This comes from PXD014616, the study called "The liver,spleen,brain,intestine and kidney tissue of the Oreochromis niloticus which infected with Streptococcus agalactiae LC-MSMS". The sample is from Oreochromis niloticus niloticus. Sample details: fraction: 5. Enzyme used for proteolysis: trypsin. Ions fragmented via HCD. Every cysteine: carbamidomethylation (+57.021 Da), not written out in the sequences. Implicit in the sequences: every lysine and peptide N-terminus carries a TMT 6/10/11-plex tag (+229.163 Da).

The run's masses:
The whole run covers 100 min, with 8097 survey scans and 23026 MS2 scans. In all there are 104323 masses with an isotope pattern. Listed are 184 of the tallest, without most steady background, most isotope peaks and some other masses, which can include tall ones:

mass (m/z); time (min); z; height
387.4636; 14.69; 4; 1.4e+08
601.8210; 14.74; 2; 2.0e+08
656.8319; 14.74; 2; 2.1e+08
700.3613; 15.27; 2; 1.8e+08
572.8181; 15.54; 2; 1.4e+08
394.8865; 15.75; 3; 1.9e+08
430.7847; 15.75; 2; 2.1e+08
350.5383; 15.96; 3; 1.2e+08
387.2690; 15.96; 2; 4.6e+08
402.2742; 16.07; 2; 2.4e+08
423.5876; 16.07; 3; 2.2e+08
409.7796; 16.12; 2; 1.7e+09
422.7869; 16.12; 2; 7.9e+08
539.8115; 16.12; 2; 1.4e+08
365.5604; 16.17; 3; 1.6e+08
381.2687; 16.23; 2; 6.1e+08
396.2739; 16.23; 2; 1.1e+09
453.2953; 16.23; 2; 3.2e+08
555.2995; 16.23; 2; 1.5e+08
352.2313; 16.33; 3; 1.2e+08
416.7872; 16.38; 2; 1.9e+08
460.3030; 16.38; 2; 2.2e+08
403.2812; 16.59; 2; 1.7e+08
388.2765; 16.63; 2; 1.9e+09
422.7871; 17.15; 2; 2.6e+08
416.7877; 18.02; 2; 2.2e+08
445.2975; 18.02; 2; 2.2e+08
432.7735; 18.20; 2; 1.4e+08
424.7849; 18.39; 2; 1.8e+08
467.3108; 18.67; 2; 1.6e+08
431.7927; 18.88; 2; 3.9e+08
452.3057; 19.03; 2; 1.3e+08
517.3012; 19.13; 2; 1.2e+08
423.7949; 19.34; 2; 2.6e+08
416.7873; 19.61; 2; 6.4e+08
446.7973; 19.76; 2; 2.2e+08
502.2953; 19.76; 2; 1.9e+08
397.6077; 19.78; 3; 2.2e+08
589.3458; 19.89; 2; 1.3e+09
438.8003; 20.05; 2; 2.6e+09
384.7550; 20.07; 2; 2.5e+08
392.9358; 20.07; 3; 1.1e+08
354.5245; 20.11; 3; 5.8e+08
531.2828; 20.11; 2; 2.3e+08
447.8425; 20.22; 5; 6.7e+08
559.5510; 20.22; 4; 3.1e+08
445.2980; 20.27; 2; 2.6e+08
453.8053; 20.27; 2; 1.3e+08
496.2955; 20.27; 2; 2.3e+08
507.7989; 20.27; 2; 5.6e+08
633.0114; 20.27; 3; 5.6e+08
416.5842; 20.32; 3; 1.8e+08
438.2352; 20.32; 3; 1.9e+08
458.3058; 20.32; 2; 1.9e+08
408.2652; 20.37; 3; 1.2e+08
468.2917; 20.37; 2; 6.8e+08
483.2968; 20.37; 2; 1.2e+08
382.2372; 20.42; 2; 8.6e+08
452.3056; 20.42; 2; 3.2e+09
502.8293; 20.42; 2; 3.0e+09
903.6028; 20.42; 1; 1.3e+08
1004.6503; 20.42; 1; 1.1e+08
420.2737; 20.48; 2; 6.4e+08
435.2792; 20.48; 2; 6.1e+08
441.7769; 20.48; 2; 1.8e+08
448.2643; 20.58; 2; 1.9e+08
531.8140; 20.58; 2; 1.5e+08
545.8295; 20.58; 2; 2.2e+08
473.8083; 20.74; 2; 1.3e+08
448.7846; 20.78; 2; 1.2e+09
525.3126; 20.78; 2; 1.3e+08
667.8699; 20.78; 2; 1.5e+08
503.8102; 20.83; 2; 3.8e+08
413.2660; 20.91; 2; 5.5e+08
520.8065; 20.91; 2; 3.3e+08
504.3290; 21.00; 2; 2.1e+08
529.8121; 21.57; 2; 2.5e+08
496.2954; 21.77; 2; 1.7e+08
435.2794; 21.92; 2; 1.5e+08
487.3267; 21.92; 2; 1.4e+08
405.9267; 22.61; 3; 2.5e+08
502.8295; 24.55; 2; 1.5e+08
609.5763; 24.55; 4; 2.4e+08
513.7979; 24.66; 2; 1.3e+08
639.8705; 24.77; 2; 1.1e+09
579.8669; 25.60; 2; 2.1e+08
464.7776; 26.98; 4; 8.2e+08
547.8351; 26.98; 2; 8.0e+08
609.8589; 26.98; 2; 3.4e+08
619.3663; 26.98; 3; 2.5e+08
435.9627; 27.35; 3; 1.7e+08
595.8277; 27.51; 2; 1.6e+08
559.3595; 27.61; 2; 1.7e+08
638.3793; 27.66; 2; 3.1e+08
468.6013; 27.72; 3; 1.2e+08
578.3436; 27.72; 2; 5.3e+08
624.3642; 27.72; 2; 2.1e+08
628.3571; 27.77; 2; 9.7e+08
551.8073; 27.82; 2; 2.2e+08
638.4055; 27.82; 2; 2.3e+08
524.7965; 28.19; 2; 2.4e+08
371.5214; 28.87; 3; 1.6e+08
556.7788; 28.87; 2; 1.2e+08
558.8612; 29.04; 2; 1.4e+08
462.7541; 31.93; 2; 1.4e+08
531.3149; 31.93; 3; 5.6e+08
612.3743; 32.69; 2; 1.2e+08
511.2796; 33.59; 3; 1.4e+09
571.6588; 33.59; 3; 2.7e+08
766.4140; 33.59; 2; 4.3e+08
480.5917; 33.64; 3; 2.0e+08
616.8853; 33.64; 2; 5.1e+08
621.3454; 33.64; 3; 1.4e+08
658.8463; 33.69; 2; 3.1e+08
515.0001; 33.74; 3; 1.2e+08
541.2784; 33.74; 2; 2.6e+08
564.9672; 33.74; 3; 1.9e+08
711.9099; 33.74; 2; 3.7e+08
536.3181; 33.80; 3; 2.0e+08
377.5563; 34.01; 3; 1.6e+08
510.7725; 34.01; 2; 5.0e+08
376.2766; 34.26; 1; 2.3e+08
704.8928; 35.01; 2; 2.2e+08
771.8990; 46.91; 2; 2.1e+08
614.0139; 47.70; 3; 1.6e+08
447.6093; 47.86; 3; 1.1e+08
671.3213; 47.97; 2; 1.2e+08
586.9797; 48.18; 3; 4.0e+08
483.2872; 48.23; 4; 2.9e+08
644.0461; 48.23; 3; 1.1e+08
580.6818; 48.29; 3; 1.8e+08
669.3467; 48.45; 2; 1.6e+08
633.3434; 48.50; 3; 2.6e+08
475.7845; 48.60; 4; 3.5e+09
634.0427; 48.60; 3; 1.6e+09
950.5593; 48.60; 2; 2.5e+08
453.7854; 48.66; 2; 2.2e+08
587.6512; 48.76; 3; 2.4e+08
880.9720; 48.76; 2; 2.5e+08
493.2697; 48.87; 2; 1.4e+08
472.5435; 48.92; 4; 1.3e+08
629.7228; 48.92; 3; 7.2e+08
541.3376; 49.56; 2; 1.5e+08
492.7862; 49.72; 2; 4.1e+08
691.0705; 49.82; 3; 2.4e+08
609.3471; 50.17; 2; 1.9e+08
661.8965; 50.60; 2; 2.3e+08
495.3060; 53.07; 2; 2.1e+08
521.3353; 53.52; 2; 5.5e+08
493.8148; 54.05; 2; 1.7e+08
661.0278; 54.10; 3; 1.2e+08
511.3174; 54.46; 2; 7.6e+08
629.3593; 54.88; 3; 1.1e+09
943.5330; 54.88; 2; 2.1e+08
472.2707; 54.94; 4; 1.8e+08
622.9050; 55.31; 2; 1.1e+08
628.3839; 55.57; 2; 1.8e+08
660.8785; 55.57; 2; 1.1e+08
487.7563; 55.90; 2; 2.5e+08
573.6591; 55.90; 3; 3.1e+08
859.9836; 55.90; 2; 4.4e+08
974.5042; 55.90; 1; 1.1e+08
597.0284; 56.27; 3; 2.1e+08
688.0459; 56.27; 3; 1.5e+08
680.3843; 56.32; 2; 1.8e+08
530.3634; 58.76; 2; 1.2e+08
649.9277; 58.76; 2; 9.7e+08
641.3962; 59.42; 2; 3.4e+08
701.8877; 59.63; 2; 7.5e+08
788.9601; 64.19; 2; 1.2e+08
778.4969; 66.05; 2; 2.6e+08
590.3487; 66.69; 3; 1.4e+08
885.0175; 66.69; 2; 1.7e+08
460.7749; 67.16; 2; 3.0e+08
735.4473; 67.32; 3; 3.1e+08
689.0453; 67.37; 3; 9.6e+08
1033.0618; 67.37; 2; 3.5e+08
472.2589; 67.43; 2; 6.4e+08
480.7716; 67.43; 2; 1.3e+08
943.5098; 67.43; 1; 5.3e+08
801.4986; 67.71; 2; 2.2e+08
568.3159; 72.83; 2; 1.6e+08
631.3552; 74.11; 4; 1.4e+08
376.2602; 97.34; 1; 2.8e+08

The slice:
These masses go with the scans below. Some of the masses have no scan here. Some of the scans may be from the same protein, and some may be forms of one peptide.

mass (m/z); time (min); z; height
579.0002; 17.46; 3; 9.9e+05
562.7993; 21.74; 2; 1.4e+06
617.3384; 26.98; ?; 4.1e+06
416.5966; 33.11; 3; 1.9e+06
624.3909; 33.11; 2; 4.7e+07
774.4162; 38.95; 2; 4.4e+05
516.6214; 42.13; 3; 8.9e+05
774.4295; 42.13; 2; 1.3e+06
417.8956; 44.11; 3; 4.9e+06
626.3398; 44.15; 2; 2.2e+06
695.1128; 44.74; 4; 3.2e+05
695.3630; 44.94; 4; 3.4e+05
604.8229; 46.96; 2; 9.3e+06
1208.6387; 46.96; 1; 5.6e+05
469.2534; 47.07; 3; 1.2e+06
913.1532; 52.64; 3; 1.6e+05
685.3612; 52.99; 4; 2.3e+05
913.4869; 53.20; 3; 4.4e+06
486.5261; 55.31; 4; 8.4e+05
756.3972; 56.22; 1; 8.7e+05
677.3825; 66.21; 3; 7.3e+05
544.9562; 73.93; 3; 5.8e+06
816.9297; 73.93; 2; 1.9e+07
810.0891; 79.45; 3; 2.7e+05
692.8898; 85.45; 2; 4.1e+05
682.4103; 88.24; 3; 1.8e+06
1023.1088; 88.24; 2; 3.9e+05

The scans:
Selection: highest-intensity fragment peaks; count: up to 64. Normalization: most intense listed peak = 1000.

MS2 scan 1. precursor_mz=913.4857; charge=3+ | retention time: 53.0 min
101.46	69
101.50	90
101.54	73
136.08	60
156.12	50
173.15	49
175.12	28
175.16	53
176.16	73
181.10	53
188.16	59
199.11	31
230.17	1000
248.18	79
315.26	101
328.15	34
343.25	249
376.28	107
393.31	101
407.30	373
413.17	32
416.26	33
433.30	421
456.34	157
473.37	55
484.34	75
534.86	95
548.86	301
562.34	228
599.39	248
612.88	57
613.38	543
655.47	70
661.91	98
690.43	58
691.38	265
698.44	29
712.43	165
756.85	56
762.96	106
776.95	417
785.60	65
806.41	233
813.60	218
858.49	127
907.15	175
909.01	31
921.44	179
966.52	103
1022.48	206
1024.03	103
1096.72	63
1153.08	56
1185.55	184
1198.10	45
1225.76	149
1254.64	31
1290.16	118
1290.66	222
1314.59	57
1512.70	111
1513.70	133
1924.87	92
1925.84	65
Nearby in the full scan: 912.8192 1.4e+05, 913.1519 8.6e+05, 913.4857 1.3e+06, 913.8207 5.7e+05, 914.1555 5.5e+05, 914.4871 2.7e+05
Candidate peptides: {"LLKPGEEPTEYTDDEEGK as its M+1 isotope": 0.99}
Assignments: 230.17 cleaved tag; 613.38 b7++; 433.30 y2; 776.95 b10++; 407.30 b3++; 548.86 b6++; 691.38 y4; 343.25 b1; 806.41 y5; 562.34 y3; 813.60 b3; 1022.48 y7; 1185.55 y8; 921.44 y6; 907.15 precursor-H2O+++; 712.43 b9++; 456.34 b2; 1225.76 b7; 1513.70 y11 isotope; 858.49 b11++; 1512.70 y11; 376.28 y1; 1024.03 b14++; 966.52 b13++; 315.26 a1; 661.91 b8++; 1924.87 y15; 484.34 b5++; 785.60 a3; 1096.72 b6; 136.08 immonium Y; 1314.59 y9; 756.85 y11++; 1153.08 b16++; 181.10 internal PT-H2O; 1198.10 y17++; 328.15 internal EPT; 413.17 internal PGEE; 909.01 b12++; 199.11 internal PT

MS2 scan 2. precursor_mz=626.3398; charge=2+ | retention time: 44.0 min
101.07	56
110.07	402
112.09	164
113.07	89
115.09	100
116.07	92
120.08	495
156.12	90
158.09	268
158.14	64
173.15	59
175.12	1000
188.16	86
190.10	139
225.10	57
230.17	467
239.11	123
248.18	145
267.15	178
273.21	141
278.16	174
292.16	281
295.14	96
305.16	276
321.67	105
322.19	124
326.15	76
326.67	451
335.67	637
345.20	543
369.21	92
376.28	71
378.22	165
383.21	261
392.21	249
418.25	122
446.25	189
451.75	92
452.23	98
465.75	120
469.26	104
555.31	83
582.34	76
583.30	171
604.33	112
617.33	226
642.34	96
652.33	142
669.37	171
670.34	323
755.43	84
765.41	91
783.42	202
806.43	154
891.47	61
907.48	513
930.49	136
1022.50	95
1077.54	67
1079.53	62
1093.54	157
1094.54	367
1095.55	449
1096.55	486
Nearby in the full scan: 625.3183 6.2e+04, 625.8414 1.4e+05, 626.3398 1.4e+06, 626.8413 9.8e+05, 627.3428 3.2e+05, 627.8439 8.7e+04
Candidate peptides: {"DTHSIFFR": 0.99}
Assignments: 175.12 y1; 335.67 b4++; 345.20 b1; 907.48 y7; 120.08 immonium F; 230.17 cleaved tag; 326.67 b4-H2O++; 110.07 immonium H; 670.34 b4; 305.16 y2-NH3; 158.09 y1-NH3; 383.21 b5-H2O++; 392.21 b5++; 617.33 precursor-H2O++; 783.42 b5; 446.25 b2; 267.15 internal FF-CO; 583.30 b3; 669.37 y5; 112.09 immonium R-NH3; 806.43 y6; 652.33 b4-H2O; 930.49 b6; 322.19 y2; 239.11 internal TH; 418.25 a2; 465.75 b6++; 469.26 y3; 452.23 y3-NH3; 295.14 internal FF; 642.34 a4; 765.41 b5-H2O; 755.43 a5; 555.31 a3; 582.34 y4; 326.15 internal THS; 225.10 internal HS

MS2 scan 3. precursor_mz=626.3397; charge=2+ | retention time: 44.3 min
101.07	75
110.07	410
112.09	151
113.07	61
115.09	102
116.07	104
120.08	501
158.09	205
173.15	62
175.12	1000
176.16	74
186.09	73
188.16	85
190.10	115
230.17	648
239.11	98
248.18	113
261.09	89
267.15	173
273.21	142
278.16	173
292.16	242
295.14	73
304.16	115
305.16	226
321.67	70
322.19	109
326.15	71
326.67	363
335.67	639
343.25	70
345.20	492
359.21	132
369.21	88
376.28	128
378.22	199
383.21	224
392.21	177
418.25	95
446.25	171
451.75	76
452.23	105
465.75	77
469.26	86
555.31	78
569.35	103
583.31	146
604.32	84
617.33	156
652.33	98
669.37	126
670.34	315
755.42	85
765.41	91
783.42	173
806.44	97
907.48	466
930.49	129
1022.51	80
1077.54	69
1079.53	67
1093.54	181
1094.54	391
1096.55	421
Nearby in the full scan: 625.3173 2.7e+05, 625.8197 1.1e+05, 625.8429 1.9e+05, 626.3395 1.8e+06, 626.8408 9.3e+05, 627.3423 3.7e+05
Same precursor as scan 2 and at about the same time. Recurring here: that scan's b6, b6++, y1, y2, y3, y5, y6 and y7.
Candidate peptides: {"DTHSIFFR": 0.99}
Assignments: 175.12 y1; 230.17 cleaved tag; 335.67 b4++; 120.08 immonium F; 345.20 b1; 907.48 y7; 110.07 immonium H; 326.67 b4-H2O++; 670.34 b4; 305.16 y2-NH3; 383.21 b5-H2O++; 158.09 y1-NH3; 392.21 b5++; 783.42 b5; 267.15 internal FF-CO; 446.25 b2; 617.33 precursor-H2O++; 112.09 immonium R-NH3; 583.31 b3; 930.49 b6; 669.37 y5; 322.19 y2; 452.23 y3-NH3; 239.11 internal TH; 652.33 b4-H2O; 806.44 y6; 418.25 a2; 765.41 b5-H2O; 469.26 y3; 755.42 a5; 555.31 a3; 465.75 b6++; 295.14 internal FF; 326.15 internal THS

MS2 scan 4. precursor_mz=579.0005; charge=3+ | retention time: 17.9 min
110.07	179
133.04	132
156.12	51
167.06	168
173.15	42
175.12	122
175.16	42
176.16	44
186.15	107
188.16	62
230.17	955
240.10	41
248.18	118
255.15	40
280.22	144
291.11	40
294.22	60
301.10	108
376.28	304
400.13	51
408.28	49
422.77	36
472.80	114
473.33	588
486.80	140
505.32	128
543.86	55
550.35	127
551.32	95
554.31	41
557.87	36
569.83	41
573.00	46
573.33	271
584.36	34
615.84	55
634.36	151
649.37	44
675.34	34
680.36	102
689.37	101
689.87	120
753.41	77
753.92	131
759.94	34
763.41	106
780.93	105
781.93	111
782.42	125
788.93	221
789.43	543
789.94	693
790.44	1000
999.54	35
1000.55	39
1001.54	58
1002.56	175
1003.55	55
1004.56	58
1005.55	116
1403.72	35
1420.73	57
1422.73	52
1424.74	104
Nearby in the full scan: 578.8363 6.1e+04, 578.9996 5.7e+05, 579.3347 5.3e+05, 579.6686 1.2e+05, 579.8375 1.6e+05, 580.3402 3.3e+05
Candidate peptides: {"KQQEEEEK": 0.95}
Assignments: 230.17 cleaved tag; 376.28 y1; 573.33 precursor-NH3+++; 634.36 y3; 486.80 b4++; 505.32 y2; 763.41 y4; 680.36 b7++; 551.32 b5++; 294.22 b1++; 615.84 b6++; 573.00 precursor-H2O+++

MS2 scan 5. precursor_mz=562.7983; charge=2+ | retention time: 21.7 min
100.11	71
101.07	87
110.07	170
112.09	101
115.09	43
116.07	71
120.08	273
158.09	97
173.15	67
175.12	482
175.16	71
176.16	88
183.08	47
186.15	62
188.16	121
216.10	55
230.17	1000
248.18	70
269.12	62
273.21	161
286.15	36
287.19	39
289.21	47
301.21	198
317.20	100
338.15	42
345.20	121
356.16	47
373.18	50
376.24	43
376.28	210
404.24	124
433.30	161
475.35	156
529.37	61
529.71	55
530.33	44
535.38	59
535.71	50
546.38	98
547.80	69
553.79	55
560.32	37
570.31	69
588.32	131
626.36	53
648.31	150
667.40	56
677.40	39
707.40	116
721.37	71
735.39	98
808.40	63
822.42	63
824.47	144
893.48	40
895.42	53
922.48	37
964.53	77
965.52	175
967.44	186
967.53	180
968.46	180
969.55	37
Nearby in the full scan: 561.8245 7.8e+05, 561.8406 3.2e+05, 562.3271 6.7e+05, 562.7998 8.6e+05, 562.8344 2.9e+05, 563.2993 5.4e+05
Candidate peptides: {"SSPSFSQR": 0.99}
Assignments: 230.17 cleaved tag; 175.12 y1; 120.08 immonium F; 588.32 b4; 404.24 b2; 707.40 a5; 112.09 immonium R-NH3; 317.20 b1; 735.39 b5; 158.09 y1-NH3; 101.07 immonium Q; 721.37 y6; 570.31 b4-H2O; 808.40 y7; 822.42 b6; 553.79 precursor-H2O++; 373.18 y3-NH3; 289.21 a1; 376.24 a2; 560.32 a4; 286.15 y2-NH3

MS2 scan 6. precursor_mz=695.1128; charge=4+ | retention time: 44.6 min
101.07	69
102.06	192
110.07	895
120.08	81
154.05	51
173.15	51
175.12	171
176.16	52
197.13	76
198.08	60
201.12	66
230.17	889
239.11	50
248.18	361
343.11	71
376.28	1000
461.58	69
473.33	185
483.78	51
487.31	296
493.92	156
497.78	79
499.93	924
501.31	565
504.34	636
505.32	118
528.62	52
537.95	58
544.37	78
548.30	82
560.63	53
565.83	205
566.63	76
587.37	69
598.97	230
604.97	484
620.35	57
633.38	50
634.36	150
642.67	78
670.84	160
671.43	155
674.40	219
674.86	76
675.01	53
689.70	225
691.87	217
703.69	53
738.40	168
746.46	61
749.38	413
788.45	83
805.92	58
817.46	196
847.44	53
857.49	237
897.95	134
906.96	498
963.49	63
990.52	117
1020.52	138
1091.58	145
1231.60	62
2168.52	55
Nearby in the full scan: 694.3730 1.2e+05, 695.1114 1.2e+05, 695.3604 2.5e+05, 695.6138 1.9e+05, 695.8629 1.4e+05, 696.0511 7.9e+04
Candidate peptides: {"EGLKDEHDDLSDLNSM[Oxidation]QK": 0.99}
Assignments: 376.28 y1; 499.93 b9+++; 110.07 immonium H; 230.17 cleaved tag; 504.34 y2; 501.31 b5++; 906.96 b12++; 604.97 b12+++; 749.38 b9++; 487.31 y2-NH3; 674.40 y4-CH4SO; 691.87 b8++; 565.83 b6++; 102.06 immonium E; 738.40 y4; 634.36 b7++; 1020.52 b14++; 897.95 b12-H2O++; 788.45 y5-CH4SO; 642.67 b13+++; 566.63 b11+++; 587.37 y3-CH4SO; 101.07 immonium Q; 461.58 b8+++; 201.12 internal LS; 963.49 b13++; 805.92 b10++

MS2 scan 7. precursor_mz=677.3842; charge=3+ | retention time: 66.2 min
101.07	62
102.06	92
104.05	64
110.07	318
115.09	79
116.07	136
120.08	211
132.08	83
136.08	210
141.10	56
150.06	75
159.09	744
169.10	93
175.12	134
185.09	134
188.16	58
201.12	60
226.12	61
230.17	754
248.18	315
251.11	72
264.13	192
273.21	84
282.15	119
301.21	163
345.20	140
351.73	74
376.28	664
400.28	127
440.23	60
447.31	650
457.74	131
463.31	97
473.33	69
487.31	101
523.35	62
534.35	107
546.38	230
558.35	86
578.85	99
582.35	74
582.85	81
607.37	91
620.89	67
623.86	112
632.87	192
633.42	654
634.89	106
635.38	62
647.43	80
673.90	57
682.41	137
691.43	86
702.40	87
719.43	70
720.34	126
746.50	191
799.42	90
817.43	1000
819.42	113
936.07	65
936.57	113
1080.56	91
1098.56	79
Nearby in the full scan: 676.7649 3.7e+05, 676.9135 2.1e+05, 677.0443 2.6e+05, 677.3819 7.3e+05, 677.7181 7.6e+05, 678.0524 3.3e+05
Candidate peptides: {"AVSAGSDPPSWISVAK": 0.99}
Assignments: 817.43 b7; 230.17 cleaved tag; 159.09 immonium W; 376.28 y1; 633.42 y4; 447.31 y2; 546.38 y3; 264.13 internal PPS-H2O; 746.50 y5; 301.21 b1; 185.09 internal PS; 400.28 b2; 282.15 internal PPS; 487.31 b3; 1080.56 b10-H2O; 607.37 y9++; 799.42 b7-H2O; 702.40 b6; 558.35 b4; 273.21 a1; 1098.56 b10; 201.12 internal IS

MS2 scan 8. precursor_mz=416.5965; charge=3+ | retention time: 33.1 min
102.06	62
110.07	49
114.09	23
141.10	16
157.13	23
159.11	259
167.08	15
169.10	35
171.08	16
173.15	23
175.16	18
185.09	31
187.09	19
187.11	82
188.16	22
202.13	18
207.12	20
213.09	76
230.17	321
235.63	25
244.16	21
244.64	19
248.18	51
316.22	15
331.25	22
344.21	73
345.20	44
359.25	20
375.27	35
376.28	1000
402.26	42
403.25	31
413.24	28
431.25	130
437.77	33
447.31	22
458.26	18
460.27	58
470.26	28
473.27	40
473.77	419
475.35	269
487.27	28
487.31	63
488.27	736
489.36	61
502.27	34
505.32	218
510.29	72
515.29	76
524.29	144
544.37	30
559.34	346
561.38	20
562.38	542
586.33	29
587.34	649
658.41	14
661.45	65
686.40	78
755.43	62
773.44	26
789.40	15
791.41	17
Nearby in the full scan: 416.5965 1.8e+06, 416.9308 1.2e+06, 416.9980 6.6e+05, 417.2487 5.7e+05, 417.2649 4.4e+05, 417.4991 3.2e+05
Candidate peptides: {"NSGVVSVK": 0.99}
Assignments: 376.28 y1; 488.27 b3; 587.34 b4; 562.38 y3; 559.34 a4; 230.17 cleaved tag; 475.35 y2; 159.11 internal VS-CO; 431.25 b2; 187.11 internal VS; 686.40 b5; 344.21 b1; 661.45 y4; 755.43 b6-H2O; 460.27 a3; 169.10 internal VS-H2O; 403.25 a2; 544.37 y3-H2O; 470.26 b3-H2O; 413.24 b2-H2O; 773.44 b6; 359.25 y1-NH3; 316.22 a1; 658.41 a5

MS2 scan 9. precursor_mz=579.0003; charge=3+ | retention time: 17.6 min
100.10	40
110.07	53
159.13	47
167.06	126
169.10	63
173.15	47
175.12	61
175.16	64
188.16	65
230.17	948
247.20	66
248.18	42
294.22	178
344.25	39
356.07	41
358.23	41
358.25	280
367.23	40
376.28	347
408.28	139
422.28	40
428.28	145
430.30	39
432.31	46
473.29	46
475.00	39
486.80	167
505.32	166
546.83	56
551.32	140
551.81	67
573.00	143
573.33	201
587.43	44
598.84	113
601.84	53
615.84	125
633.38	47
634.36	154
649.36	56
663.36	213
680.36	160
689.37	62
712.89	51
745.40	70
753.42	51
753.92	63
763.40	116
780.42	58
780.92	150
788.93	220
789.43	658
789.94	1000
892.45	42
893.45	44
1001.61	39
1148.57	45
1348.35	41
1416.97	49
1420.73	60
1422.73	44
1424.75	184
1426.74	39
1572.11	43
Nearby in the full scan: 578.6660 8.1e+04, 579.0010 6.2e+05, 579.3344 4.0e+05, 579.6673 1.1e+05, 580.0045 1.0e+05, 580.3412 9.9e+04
The same precursor as scan 4 and at about the same time. The peaks in common include that scan's b4++, b5++, b6++, b7++, y1, y2, y3 and y4.
Candidate peptides: {"KQQEEEEK": 0.99}
Assignments: 230.17 cleaved tag; 376.28 y1; 358.25 b2++; 573.33 precursor-NH3+++; 294.22 b1++; 486.80 b4++; 505.32 y2; 680.36 b7++; 634.36 y3; 573.00 precursor-H2O+++; 551.32 b5++; 615.84 b6++; 763.40 y4; 745.40 y4-H2O; 1148.57 y7; 893.45 y5 isotope; 587.43 b1; 892.45 y5; 422.28 b3++

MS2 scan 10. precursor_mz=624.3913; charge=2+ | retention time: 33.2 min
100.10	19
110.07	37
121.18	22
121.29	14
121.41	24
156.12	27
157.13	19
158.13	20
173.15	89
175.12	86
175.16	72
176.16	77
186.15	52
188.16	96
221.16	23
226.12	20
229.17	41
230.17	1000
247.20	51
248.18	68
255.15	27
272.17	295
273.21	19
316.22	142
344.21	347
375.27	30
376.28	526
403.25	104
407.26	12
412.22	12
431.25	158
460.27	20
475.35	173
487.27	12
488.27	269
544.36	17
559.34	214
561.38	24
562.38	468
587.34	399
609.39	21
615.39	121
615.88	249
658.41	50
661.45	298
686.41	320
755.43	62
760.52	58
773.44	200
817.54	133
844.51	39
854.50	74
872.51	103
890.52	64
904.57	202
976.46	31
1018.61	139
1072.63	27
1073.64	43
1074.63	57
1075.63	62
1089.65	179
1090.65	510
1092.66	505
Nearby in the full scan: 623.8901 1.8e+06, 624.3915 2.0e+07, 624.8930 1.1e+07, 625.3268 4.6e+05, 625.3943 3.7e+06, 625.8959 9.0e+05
The same neutral mass as scan 8, in a different charge state and at about the same time. The peaks in common include that scan's b3, b4, b5, b6, y1, y2, y3 and y4.
Candidate peptides: {"NSGVVSVK": 0.99}
Assignments: 230.17 cleaved tag; 376.28 y1; 562.38 y3; 587.34 b4; 344.21 b1; 686.41 b5; 661.45 y4; 488.27 b3; 615.88 precursor-NH3++; 559.34 a4; 904.57 y7; 773.44 b6; 475.35 y2; 431.25 b2; 316.22 a1; 817.54 y6; 615.39 precursor-H2O++; 403.25 a2; 872.51 b7; 854.50 b7-H2O; 755.43 b6-H2O; 760.52 y5; 658.41 a5; 844.51 a7; 460.27 a3; 544.36 y3-H2O

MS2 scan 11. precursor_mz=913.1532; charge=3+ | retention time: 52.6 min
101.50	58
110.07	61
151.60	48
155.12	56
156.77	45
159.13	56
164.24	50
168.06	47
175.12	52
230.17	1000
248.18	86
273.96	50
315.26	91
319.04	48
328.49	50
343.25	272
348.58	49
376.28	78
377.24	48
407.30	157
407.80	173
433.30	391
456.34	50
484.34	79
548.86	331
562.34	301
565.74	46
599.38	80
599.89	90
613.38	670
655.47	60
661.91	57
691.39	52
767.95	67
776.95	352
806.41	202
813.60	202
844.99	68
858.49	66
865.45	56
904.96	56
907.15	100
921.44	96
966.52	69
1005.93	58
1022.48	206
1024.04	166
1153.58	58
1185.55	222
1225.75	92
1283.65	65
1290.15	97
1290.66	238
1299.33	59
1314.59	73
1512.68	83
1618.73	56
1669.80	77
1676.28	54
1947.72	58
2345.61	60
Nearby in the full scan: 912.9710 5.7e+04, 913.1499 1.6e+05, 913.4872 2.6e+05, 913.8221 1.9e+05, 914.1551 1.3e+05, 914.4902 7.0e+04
Candidate peptides: {"LLKPGEEPTEYTDDEEGK": 0.99}
Assignments: 230.17 cleaved tag; 613.38 b7++; 433.30 y2; 776.95 b10++; 548.86 b6++; 562.34 y3; 343.25 b1; 1185.55 y8; 1022.48 y7; 806.41 y5; 813.60 b3; 1024.04 b14++; 407.30 b3++; 907.15 precursor-H2O+++; 921.44 y6; 1225.75 b7; 315.26 a1; 1512.68 y11; 484.34 b5++; 376.28 y1; 1314.59 y9; 966.52 b13++; 767.95 b10-H2O++; 858.49 b11++; 661.91 b8++; 691.39 y4; 456.34 b2

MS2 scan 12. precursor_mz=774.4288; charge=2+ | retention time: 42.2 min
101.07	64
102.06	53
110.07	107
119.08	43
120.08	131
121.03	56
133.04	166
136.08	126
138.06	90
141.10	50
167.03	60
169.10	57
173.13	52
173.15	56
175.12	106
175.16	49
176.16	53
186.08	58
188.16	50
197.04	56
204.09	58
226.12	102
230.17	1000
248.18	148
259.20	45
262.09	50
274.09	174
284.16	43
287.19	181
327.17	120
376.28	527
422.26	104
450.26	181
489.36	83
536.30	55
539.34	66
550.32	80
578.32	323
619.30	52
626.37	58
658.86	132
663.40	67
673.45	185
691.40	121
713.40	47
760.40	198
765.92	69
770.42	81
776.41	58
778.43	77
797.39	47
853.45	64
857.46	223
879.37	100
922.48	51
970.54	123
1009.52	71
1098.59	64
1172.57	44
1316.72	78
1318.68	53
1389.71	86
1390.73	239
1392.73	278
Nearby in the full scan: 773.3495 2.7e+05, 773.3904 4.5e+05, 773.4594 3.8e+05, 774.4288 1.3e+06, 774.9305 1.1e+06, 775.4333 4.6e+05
Candidate peptides: {"GYQISGSSYK": 0.99}
Assignments: 230.17 cleaved tag; 376.28 y1; 578.32 b3; 857.46 y6; 287.19 b1; 450.26 b2; 136.08 immonium Y; 970.54 y7; 691.40 b4; 422.26 a2; 770.42 y5; 550.32 a3; 778.43 b5; 1009.52 b8; 765.92 precursor-NH3++; 663.40 a4; 539.34 y2; 101.07 immonium Q; 1098.59 y8; 626.37 y3; 922.48 b7; 713.40 y4; 259.20 a1; 1172.57 b9

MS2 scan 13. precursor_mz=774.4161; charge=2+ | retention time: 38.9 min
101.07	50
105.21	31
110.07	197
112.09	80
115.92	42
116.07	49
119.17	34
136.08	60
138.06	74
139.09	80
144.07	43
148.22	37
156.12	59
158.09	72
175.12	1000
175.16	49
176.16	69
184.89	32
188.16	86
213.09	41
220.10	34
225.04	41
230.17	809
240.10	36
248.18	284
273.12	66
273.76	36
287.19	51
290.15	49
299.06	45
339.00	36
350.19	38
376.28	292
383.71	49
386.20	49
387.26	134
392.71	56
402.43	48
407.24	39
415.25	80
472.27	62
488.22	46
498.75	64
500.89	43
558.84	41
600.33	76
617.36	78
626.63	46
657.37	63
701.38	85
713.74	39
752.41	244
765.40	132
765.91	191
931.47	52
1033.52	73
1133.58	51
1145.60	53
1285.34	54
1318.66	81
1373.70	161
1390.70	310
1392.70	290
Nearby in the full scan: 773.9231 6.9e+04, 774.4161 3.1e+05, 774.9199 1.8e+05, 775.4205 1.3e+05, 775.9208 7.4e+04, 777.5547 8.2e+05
Candidate peptides: {"GQGQTTETLLDR": 0.99}
Assignments: 175.12 y1; 230.17 cleaved tag; 765.91 precursor-NH3++; 387.26 a2; 701.38 b5; 415.25 b2; 112.09 immonium R-NH3; 617.36 y5; 600.33 b4; 158.09 y1-NH3; 273.12 y2-NH3; 472.27 b3; 1145.60 b9; 931.47 b7; 287.19 b1; 1133.58 y10; 101.07 immonium Q; 290.15 y2; 386.20 y3-NH3

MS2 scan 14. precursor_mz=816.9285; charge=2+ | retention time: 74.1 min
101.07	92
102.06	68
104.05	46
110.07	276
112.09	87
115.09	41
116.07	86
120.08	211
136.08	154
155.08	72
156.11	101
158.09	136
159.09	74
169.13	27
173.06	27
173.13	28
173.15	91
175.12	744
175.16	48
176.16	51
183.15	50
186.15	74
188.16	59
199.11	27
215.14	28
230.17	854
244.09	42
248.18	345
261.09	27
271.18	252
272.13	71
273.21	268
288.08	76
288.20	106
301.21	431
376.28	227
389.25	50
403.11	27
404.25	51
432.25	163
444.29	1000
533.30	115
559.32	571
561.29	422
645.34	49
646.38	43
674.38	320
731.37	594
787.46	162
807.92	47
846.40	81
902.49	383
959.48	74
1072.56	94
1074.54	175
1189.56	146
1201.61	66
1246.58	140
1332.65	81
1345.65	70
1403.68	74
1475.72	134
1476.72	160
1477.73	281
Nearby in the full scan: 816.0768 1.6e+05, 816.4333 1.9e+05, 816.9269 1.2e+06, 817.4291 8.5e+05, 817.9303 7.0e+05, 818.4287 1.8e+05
Candidate peptides: {"AMELLDGDDGVLR": 0.99}
Assignments: 444.29 y4; 230.17 cleaved tag; 175.12 y1; 731.37 y7; 559.32 y5; 301.21 b1; 561.29 b3; 902.49 b6; 674.38 b4; 273.21 a1; 271.18 y2-NH3; 1074.54 b8; 432.25 b2; 787.46 b5; 1189.56 b9; 1246.58 b10; 158.09 y1-NH3; 533.30 a3; 288.20 y2; 1072.56 y10; 112.09 immonium R-NH3; 1332.65 y12; 846.40 y8; 288.08 internal DGD; 959.48 y9; 272.13 internal DGV; 1345.65 b11; 102.06 immonium E; 1201.61 y11; 404.25 a2; 807.92 precursor-H2O++; 104.05 immonium M; 646.38 a4; 261.09 internal ME; 173.06 internal DG; 403.11 internal DGDD

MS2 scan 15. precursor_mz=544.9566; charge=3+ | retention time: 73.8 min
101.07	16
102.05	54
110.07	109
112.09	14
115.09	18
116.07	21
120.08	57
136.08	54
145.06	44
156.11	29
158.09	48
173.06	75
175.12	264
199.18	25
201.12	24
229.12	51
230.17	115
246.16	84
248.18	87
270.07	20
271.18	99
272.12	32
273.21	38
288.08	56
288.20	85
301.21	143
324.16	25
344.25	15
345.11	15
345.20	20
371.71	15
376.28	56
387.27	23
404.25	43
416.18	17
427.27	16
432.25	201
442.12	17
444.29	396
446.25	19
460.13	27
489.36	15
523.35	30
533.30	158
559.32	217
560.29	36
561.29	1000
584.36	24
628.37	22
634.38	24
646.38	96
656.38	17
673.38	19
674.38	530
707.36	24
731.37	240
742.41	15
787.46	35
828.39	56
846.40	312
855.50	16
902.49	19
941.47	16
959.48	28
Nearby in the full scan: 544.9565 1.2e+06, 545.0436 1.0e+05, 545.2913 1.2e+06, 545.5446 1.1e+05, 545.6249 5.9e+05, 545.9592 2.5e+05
Same neutral mass as scan 14, at another charge and at about the same time. The peaks in common include that scan's b6, y1, y2, y4, y5, y7, y8 and y9.
Candidate peptides: {"AMELLDGDDGVLR": 0.99}
Assignments: 561.29 b3; 674.38 b4; 444.29 y4; 846.40 y8; 175.12 y1; 731.37 y7; 559.32 y5; 432.25 b2; 533.30 a3; 301.21 b1; 230.17 cleaved tag; 271.18 y2-NH3; 646.38 a4; 288.20 y2; 173.06 internal DG; 288.08 internal DGD; 828.39 y8-H2O; 102.05 immonium E; 229.12 internal LD; 158.09 y1-NH3; 145.06 internal DG-CO; 404.25 a2; 273.21 a1; 787.46 b5; 272.12 internal DGV; 959.48 y9; 201.12 internal LD-CO; 387.27 y3; 902.49 b6; 941.47 y9-H2O; 427.27 y4-NH3; 345.11 internal GDDG; 112.09 immonium R-NH3

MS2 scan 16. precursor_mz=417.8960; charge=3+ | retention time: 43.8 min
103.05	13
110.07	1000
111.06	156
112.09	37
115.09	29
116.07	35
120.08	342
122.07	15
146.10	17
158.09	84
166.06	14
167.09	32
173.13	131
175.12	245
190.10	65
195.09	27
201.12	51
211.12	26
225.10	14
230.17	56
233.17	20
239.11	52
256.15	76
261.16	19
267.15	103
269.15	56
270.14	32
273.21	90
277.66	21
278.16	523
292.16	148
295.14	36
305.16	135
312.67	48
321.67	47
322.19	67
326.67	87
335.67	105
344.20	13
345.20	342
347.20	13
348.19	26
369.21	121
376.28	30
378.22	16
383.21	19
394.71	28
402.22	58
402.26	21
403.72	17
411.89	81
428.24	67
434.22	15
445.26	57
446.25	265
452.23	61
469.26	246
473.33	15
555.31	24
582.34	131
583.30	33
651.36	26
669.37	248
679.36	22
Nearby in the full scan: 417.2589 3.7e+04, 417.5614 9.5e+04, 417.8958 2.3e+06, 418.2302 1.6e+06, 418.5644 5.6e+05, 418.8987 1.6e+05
The same neutral mass as scan 2, at another charge and at about the same time. The peaks in common include scan 2's b2, b3, b4++, y1, y2, y3, y4 and y5.
Candidate peptides: {"DTHSIFFR": 0.99}
Assignments: 110.07 immonium H; 345.20 b1; 120.08 immonium F; 446.25 b2; 669.37 y5; 469.26 y3; 175.12 y1; 292.16 b3++; 305.16 y2-NH3; 582.34 y4; 173.13 internal SI-CO; 335.67 b4++; 267.15 internal FF-CO; 326.67 b4-H2O++; 158.09 y1-NH3; 411.89 precursor-H2O+++; 322.19 y2; 428.24 b2-H2O; 452.23 y3-NH3; 230.17 cleaved tag; 239.11 internal TH; 201.12 internal SI; 112.09 immonium R-NH3; 295.14 internal FF; 583.30 b3; 394.71 y6-H2O++; 348.19 internal SIF; 651.36 y5-H2O; 211.12 internal TH-CO; 555.31 a3; 233.17 internal IF-CO; 383.21 b5-H2O++; 261.16 internal IF; 403.72 y6++; 225.10 internal HS

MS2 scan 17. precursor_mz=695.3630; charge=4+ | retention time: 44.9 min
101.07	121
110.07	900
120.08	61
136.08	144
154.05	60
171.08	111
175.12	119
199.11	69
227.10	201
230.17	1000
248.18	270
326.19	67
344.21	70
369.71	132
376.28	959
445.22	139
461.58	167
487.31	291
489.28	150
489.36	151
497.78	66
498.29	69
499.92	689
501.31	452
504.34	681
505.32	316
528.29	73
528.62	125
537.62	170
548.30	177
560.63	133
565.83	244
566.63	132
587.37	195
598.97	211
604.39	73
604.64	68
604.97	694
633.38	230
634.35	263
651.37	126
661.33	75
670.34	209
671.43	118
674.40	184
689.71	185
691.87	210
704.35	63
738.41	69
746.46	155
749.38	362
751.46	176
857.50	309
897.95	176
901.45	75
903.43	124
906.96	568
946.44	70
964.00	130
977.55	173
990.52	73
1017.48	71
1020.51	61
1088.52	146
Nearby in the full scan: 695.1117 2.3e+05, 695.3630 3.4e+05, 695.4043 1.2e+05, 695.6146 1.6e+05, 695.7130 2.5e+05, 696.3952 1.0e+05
Candidate peptides: {"EGLKDEHDDLSDLNSM[Oxidation]QK as its M+1 isotope": 0.99}
Assignments: 230.17 cleaved tag; 376.28 y1; 110.07 immonium H; 604.97 b12+++; 499.92 b9+++; 504.34 y2; 906.96 b12++; 501.31 b5++; 749.38 b9++; 487.31 y2-NH3; 634.35 b7++; 565.83 b6++; 691.87 b8++; 587.37 y3-CH4SO; 674.40 y4-CH4SO; 897.95 b12-H2O++; 537.62 b10+++; 461.58 b8+++; 369.71 y4++; 566.63 b11+++; 651.37 y3; 101.07 immonium Q; 946.44 y14++; 738.41 y4; 326.19 y3++; 1020.51 b14++

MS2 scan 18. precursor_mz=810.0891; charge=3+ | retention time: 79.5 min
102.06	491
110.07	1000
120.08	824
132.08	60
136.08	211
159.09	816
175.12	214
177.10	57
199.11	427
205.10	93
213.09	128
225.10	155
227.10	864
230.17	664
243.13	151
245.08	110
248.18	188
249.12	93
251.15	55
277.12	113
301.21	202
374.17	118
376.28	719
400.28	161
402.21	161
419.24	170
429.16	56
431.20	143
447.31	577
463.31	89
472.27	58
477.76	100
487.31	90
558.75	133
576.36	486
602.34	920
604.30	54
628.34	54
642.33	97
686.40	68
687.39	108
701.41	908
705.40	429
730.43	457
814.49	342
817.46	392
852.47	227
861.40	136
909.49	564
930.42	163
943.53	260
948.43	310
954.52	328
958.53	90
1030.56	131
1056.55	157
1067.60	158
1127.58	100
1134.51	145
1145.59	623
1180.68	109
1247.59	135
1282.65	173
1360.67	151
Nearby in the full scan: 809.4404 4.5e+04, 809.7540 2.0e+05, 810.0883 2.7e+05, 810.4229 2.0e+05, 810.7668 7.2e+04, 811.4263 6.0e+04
Candidate peptides: {"MNEQESWLLLHSPTIPFR as its M+1 isotope": 0.90}
Assignments: 110.07 immonium H; 120.08 immonium F; 159.09 immonium W; 230.17 cleaved tag; 102.06 immonium E; 730.43 y6; 817.46 y7; 954.52 y8; 948.43 b6; 175.12 y1; 419.24 y3; 930.42 b6-H2O; 402.21 y3-NH3; 1067.60 y9; 1360.67 b9; 1134.51 b7; 861.40 b5; 1247.59 b8; 1180.68 y10; 477.76 y8++; 604.30 b3
Looks chimeric with: AVSDVLESDPEFGFEEAK, 3+, precursor 809.75. Ions: 376.28 y1; 400.28 b2; 447.31 y2; 487.31 b3; 576.36 y3; 602.34 b4; 701.41 b5; 705.40 y4; 814.49 b6; 852.47 y5; 909.49 y6; 943.53 b7; 1030.56 b8; 1056.55 y7; 1145.59 b9; 1282.65 y9

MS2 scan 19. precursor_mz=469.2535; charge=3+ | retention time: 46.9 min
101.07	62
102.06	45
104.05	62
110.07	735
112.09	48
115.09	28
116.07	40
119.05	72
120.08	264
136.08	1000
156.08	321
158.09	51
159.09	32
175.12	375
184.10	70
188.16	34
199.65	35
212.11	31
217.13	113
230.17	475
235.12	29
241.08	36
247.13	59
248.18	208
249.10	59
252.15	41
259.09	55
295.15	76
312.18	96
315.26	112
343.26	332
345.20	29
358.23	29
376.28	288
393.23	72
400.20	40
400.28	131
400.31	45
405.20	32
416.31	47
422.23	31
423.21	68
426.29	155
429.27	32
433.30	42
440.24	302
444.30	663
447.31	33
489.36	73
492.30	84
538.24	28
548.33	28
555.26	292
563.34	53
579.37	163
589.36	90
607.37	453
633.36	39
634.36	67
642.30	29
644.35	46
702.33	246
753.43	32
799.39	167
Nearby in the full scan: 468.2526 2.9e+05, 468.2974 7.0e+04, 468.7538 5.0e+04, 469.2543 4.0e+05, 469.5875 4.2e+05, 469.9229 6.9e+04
Candidate peptides: {"ITYPFDQHR": 0.99}
Assignments: 136.08 immonium Y; 110.07 immonium H; 444.30 b2; 230.17 cleaved tag; 607.37 b3; 175.12 y1; 343.26 b1; 440.24 y3; 555.26 y4; 120.08 immonium F; 702.33 y5; 799.39 y6; 579.37 a3; 426.29 b2-H2O; 315.26 a1; 312.18 y2; 589.36 b3-H2O; 295.15 y2-NH3; 423.21 y3-NH3; 101.07 immonium Q; 158.09 y1-NH3; 112.09 immonium R-NH3; 416.31 a2; 400.20 y6++; 422.23 y3-H2O; 212.11 y3-NH3++; 538.24 y4-NH3

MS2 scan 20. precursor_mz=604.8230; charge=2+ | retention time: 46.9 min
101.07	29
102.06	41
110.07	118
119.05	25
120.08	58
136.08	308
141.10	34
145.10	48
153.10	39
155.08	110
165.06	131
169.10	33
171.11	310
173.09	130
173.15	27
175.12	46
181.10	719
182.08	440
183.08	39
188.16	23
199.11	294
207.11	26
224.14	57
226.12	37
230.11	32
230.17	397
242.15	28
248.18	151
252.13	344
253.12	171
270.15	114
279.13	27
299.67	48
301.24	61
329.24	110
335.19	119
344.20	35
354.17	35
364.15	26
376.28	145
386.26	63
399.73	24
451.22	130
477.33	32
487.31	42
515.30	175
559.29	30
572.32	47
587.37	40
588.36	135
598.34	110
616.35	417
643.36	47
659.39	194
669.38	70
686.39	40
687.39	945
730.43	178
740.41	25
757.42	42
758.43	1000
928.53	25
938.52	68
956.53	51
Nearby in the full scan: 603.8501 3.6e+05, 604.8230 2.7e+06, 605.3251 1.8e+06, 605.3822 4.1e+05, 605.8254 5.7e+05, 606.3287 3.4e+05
Candidate peptides: {"VGETAAPTAY": 0.99}
Assignments: 758.43 b6; 687.39 b5; 181.10 internal PT-H2O; 182.08 y1; 616.35 b4; 230.17 cleaved tag; 252.13 internal APT-H2O; 171.11 internal PT-CO; 136.08 immonium Y; 199.11 internal PT; 659.39 a5; 730.43 a6; 515.30 b3; 253.12 y2; 588.36 a4; 173.09 internal TA; 451.22 y4; 270.15 internal APT; 155.08 internal TA-H2O; 598.34 b4-H2O; 329.24 b1; 669.38 b5-H2O; 938.52 b8-H2O; 386.26 b2; 301.24 a1; 956.53 b8; 145.10 internal TA-CO; 487.31 a3; 102.06 immonium E; 354.17 y3; 141.10 internal AP-CO; 169.10 internal AP; 928.53 a8; 740.41 b6-H2O

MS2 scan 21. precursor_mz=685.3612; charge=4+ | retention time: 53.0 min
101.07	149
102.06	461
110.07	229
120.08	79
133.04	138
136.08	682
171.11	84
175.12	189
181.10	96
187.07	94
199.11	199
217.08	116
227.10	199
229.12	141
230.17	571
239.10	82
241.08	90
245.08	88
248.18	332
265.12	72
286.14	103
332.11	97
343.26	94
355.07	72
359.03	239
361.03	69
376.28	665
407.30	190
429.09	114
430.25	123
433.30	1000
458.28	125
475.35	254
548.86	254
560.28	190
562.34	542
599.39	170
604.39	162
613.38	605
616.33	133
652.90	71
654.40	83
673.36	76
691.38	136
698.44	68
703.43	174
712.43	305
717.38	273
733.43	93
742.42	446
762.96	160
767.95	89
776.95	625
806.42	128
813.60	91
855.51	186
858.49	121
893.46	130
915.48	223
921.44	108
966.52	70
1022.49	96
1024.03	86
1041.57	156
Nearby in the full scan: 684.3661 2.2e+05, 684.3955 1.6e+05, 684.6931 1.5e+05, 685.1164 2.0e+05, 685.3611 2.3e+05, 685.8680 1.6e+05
Candidate peptides: {"LLKPGEEPTEYTDDEEGK as its M+1 isotope": 0.90}
Assignments: 433.30 y2; 136.08 immonium Y; 376.28 y1; 776.95 b10++; 613.38 b7++; 230.17 cleaved tag; 562.34 y3; 102.06 immonium E; 712.43 b9++; 548.86 b6++; 199.11 internal PT; 227.10 internal EP; 407.30 b3++; 703.43 b9-H2O++; 691.38 y4; 806.42 y5; 858.49 b11++; 217.08 internal TD; 921.44 y6; 332.11 internal TDD; 181.10 internal PT-H2O; 1022.49 y7; 187.07 internal GE; 343.26 b1; 813.60 b3; 767.95 b10-H2O++; 245.08 internal DE; 1024.03 b14++; 171.11 internal PT-CO; 265.12 internal YT; 652.90 b8-H2O++; 966.52 b13++

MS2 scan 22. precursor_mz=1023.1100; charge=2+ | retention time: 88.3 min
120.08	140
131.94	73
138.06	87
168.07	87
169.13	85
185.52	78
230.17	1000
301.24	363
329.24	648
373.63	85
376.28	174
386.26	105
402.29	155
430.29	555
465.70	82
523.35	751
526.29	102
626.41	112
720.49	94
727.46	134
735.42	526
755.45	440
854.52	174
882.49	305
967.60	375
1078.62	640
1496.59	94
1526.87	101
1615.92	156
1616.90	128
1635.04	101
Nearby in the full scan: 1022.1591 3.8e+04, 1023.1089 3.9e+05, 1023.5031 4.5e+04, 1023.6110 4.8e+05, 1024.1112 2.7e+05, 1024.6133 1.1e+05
Candidate peptides: {"VTPVEVLPVFPDFK": 0.99}
Assignments: 230.17 cleaved tag; 523.35 y2; 329.24 b1; 1078.62 y7; 430.29 b2; 735.42 y4; 755.45 b5; 967.60 b7; 301.24 a1; 882.49 y5; 376.28 y1; 854.52 b6; 1615.92 y12; 402.29 a2; 120.08 immonium F; 727.46 a5; 626.41 b4

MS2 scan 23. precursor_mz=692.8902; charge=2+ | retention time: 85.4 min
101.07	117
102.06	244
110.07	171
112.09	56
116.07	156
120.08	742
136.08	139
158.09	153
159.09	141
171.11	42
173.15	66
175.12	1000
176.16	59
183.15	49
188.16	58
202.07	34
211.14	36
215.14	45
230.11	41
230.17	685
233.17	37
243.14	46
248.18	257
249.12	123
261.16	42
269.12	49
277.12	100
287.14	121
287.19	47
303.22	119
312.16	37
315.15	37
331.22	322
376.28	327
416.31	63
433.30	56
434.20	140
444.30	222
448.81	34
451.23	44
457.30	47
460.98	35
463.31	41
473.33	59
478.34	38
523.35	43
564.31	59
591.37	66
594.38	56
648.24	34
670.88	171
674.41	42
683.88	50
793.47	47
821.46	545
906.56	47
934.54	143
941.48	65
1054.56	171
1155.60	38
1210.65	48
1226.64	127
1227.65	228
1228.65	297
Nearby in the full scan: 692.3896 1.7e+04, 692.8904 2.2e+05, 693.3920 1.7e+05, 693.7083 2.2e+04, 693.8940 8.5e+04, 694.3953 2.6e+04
Candidate peptides: {"TLFTELFER": 0.99}
Assignments: 175.12 y1; 120.08 immonium F; 230.17 cleaved tag; 821.46 b5; 331.22 b1; 102.06 immonium E; 444.30 b2; 1054.56 y8; 158.09 y1-NH3; 934.54 b6; 434.20 y3-NH3; 249.12 internal FT; 287.14 y2-NH3; 303.22 a1; 277.12 internal FE; 591.37 b3; 941.48 y7; 416.31 a2; 564.31 y4; 112.09 immonium R-NH3; 683.88 precursor-H2O++; 1210.65 b8; 906.56 a6; 793.47 a5; 243.14 internal EL; 215.14 internal EL-CO; 451.23 y3; 261.16 internal LF; 674.41 b4-H2O; 233.17 internal LF-CO

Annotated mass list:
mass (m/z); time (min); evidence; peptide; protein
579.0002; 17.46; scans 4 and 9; KQQEEEEK; acin1b
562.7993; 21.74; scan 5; SSPSFSQR; CPNE1
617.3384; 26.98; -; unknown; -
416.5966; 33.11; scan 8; NSGVVSVK; CPNE1
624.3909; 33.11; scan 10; NSGVVSVK; CPNE1
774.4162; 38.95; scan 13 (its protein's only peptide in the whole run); GQGQTTETLLDR; ASCC2 (rests on one peptide)
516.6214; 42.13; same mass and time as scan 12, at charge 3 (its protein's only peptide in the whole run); GYQISGSSYK; Complement decay-accelerating factor transmembrane isoform (A0A669CTY8) (rests on one peptide)
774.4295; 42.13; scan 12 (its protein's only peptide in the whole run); GYQISGSSYK; Complement decay-accelerating factor transmembrane isoform (A0A669CTY8) (rests on one peptide)
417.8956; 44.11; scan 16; DTHSIFFR; DDOST
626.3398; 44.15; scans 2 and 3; DTHSIFFR; DDOST
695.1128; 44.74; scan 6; EGLKDEHDDLSDLNSM[Oxidation]QK; PGRMC1
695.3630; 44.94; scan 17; EGLKDEHDDLSDLNSM[Oxidation]QK as its M+1 isotope; PGRMC1
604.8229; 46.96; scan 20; VGETAAPTAY; DDOST
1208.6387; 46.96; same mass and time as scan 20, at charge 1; VGETAAPTAY; DDOST
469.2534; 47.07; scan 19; ITYPFDQHR; PAF1
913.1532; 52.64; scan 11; LLKPGEEPTEYTDDEEGK; PGRMC1
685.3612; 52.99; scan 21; LLKPGEEPTEYTDDEEGK as its M+1 isotope; PGRMC1
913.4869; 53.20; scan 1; LLKPGEEPTEYTDDEEGK as its M+1 isotope; PGRMC1
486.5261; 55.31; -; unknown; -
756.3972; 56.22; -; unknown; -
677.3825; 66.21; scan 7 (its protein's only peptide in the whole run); AVSAGSDPPSWISVAK; Zgc:66433 (I3KFJ9) (rests on one peptide)
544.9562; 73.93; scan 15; AMELLDGDDGVLR; CPNE1
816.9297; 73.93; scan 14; AMELLDGDDGVLR; CPNE1
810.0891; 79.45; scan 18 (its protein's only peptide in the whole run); MNEQESWLLLHSPTIPFR as its M+1 isotope; ABR (rests on one peptide)
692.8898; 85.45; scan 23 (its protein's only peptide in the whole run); TLFTELFER; CSNK1G1 (rests on one peptide)
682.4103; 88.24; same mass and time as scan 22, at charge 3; VTPVEVLPVFPDFK; PAF1
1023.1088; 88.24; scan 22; VTPVEVLPVFPDFK; PAF1

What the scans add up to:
- Scans 1, 6, 11, 17 and 21: 2 peptides of Membrane-associated progesterone receptor component 1 (PGRMC1, I3KL65). These scans cover residues 122-139 and 159-176 of its 181 residues.
- Scans 2, 3, 16 and 20: 2 peptides of Dolichyl-diphosphooligosaccharide--protein glycosyltransferase 48 kDa subunit (DDOST, I3JHB6). These scans cover residues 68-75 and 326-335 of its 466 residues.
- Scans 5, 8, 10, 14 and 15: 3 peptides of Copine-3 (CPNE1, A0A669BJ73). These scans cover residues 66-73, 274-281 and 475-487 of its 547 residues.
- Scans 19 and 22: 2 peptides of RNA polymerase II-associated factor 1 homolog (PAF1, I3K5W6). These scans cover residues 50-58 and 200-213 of its 402 residues.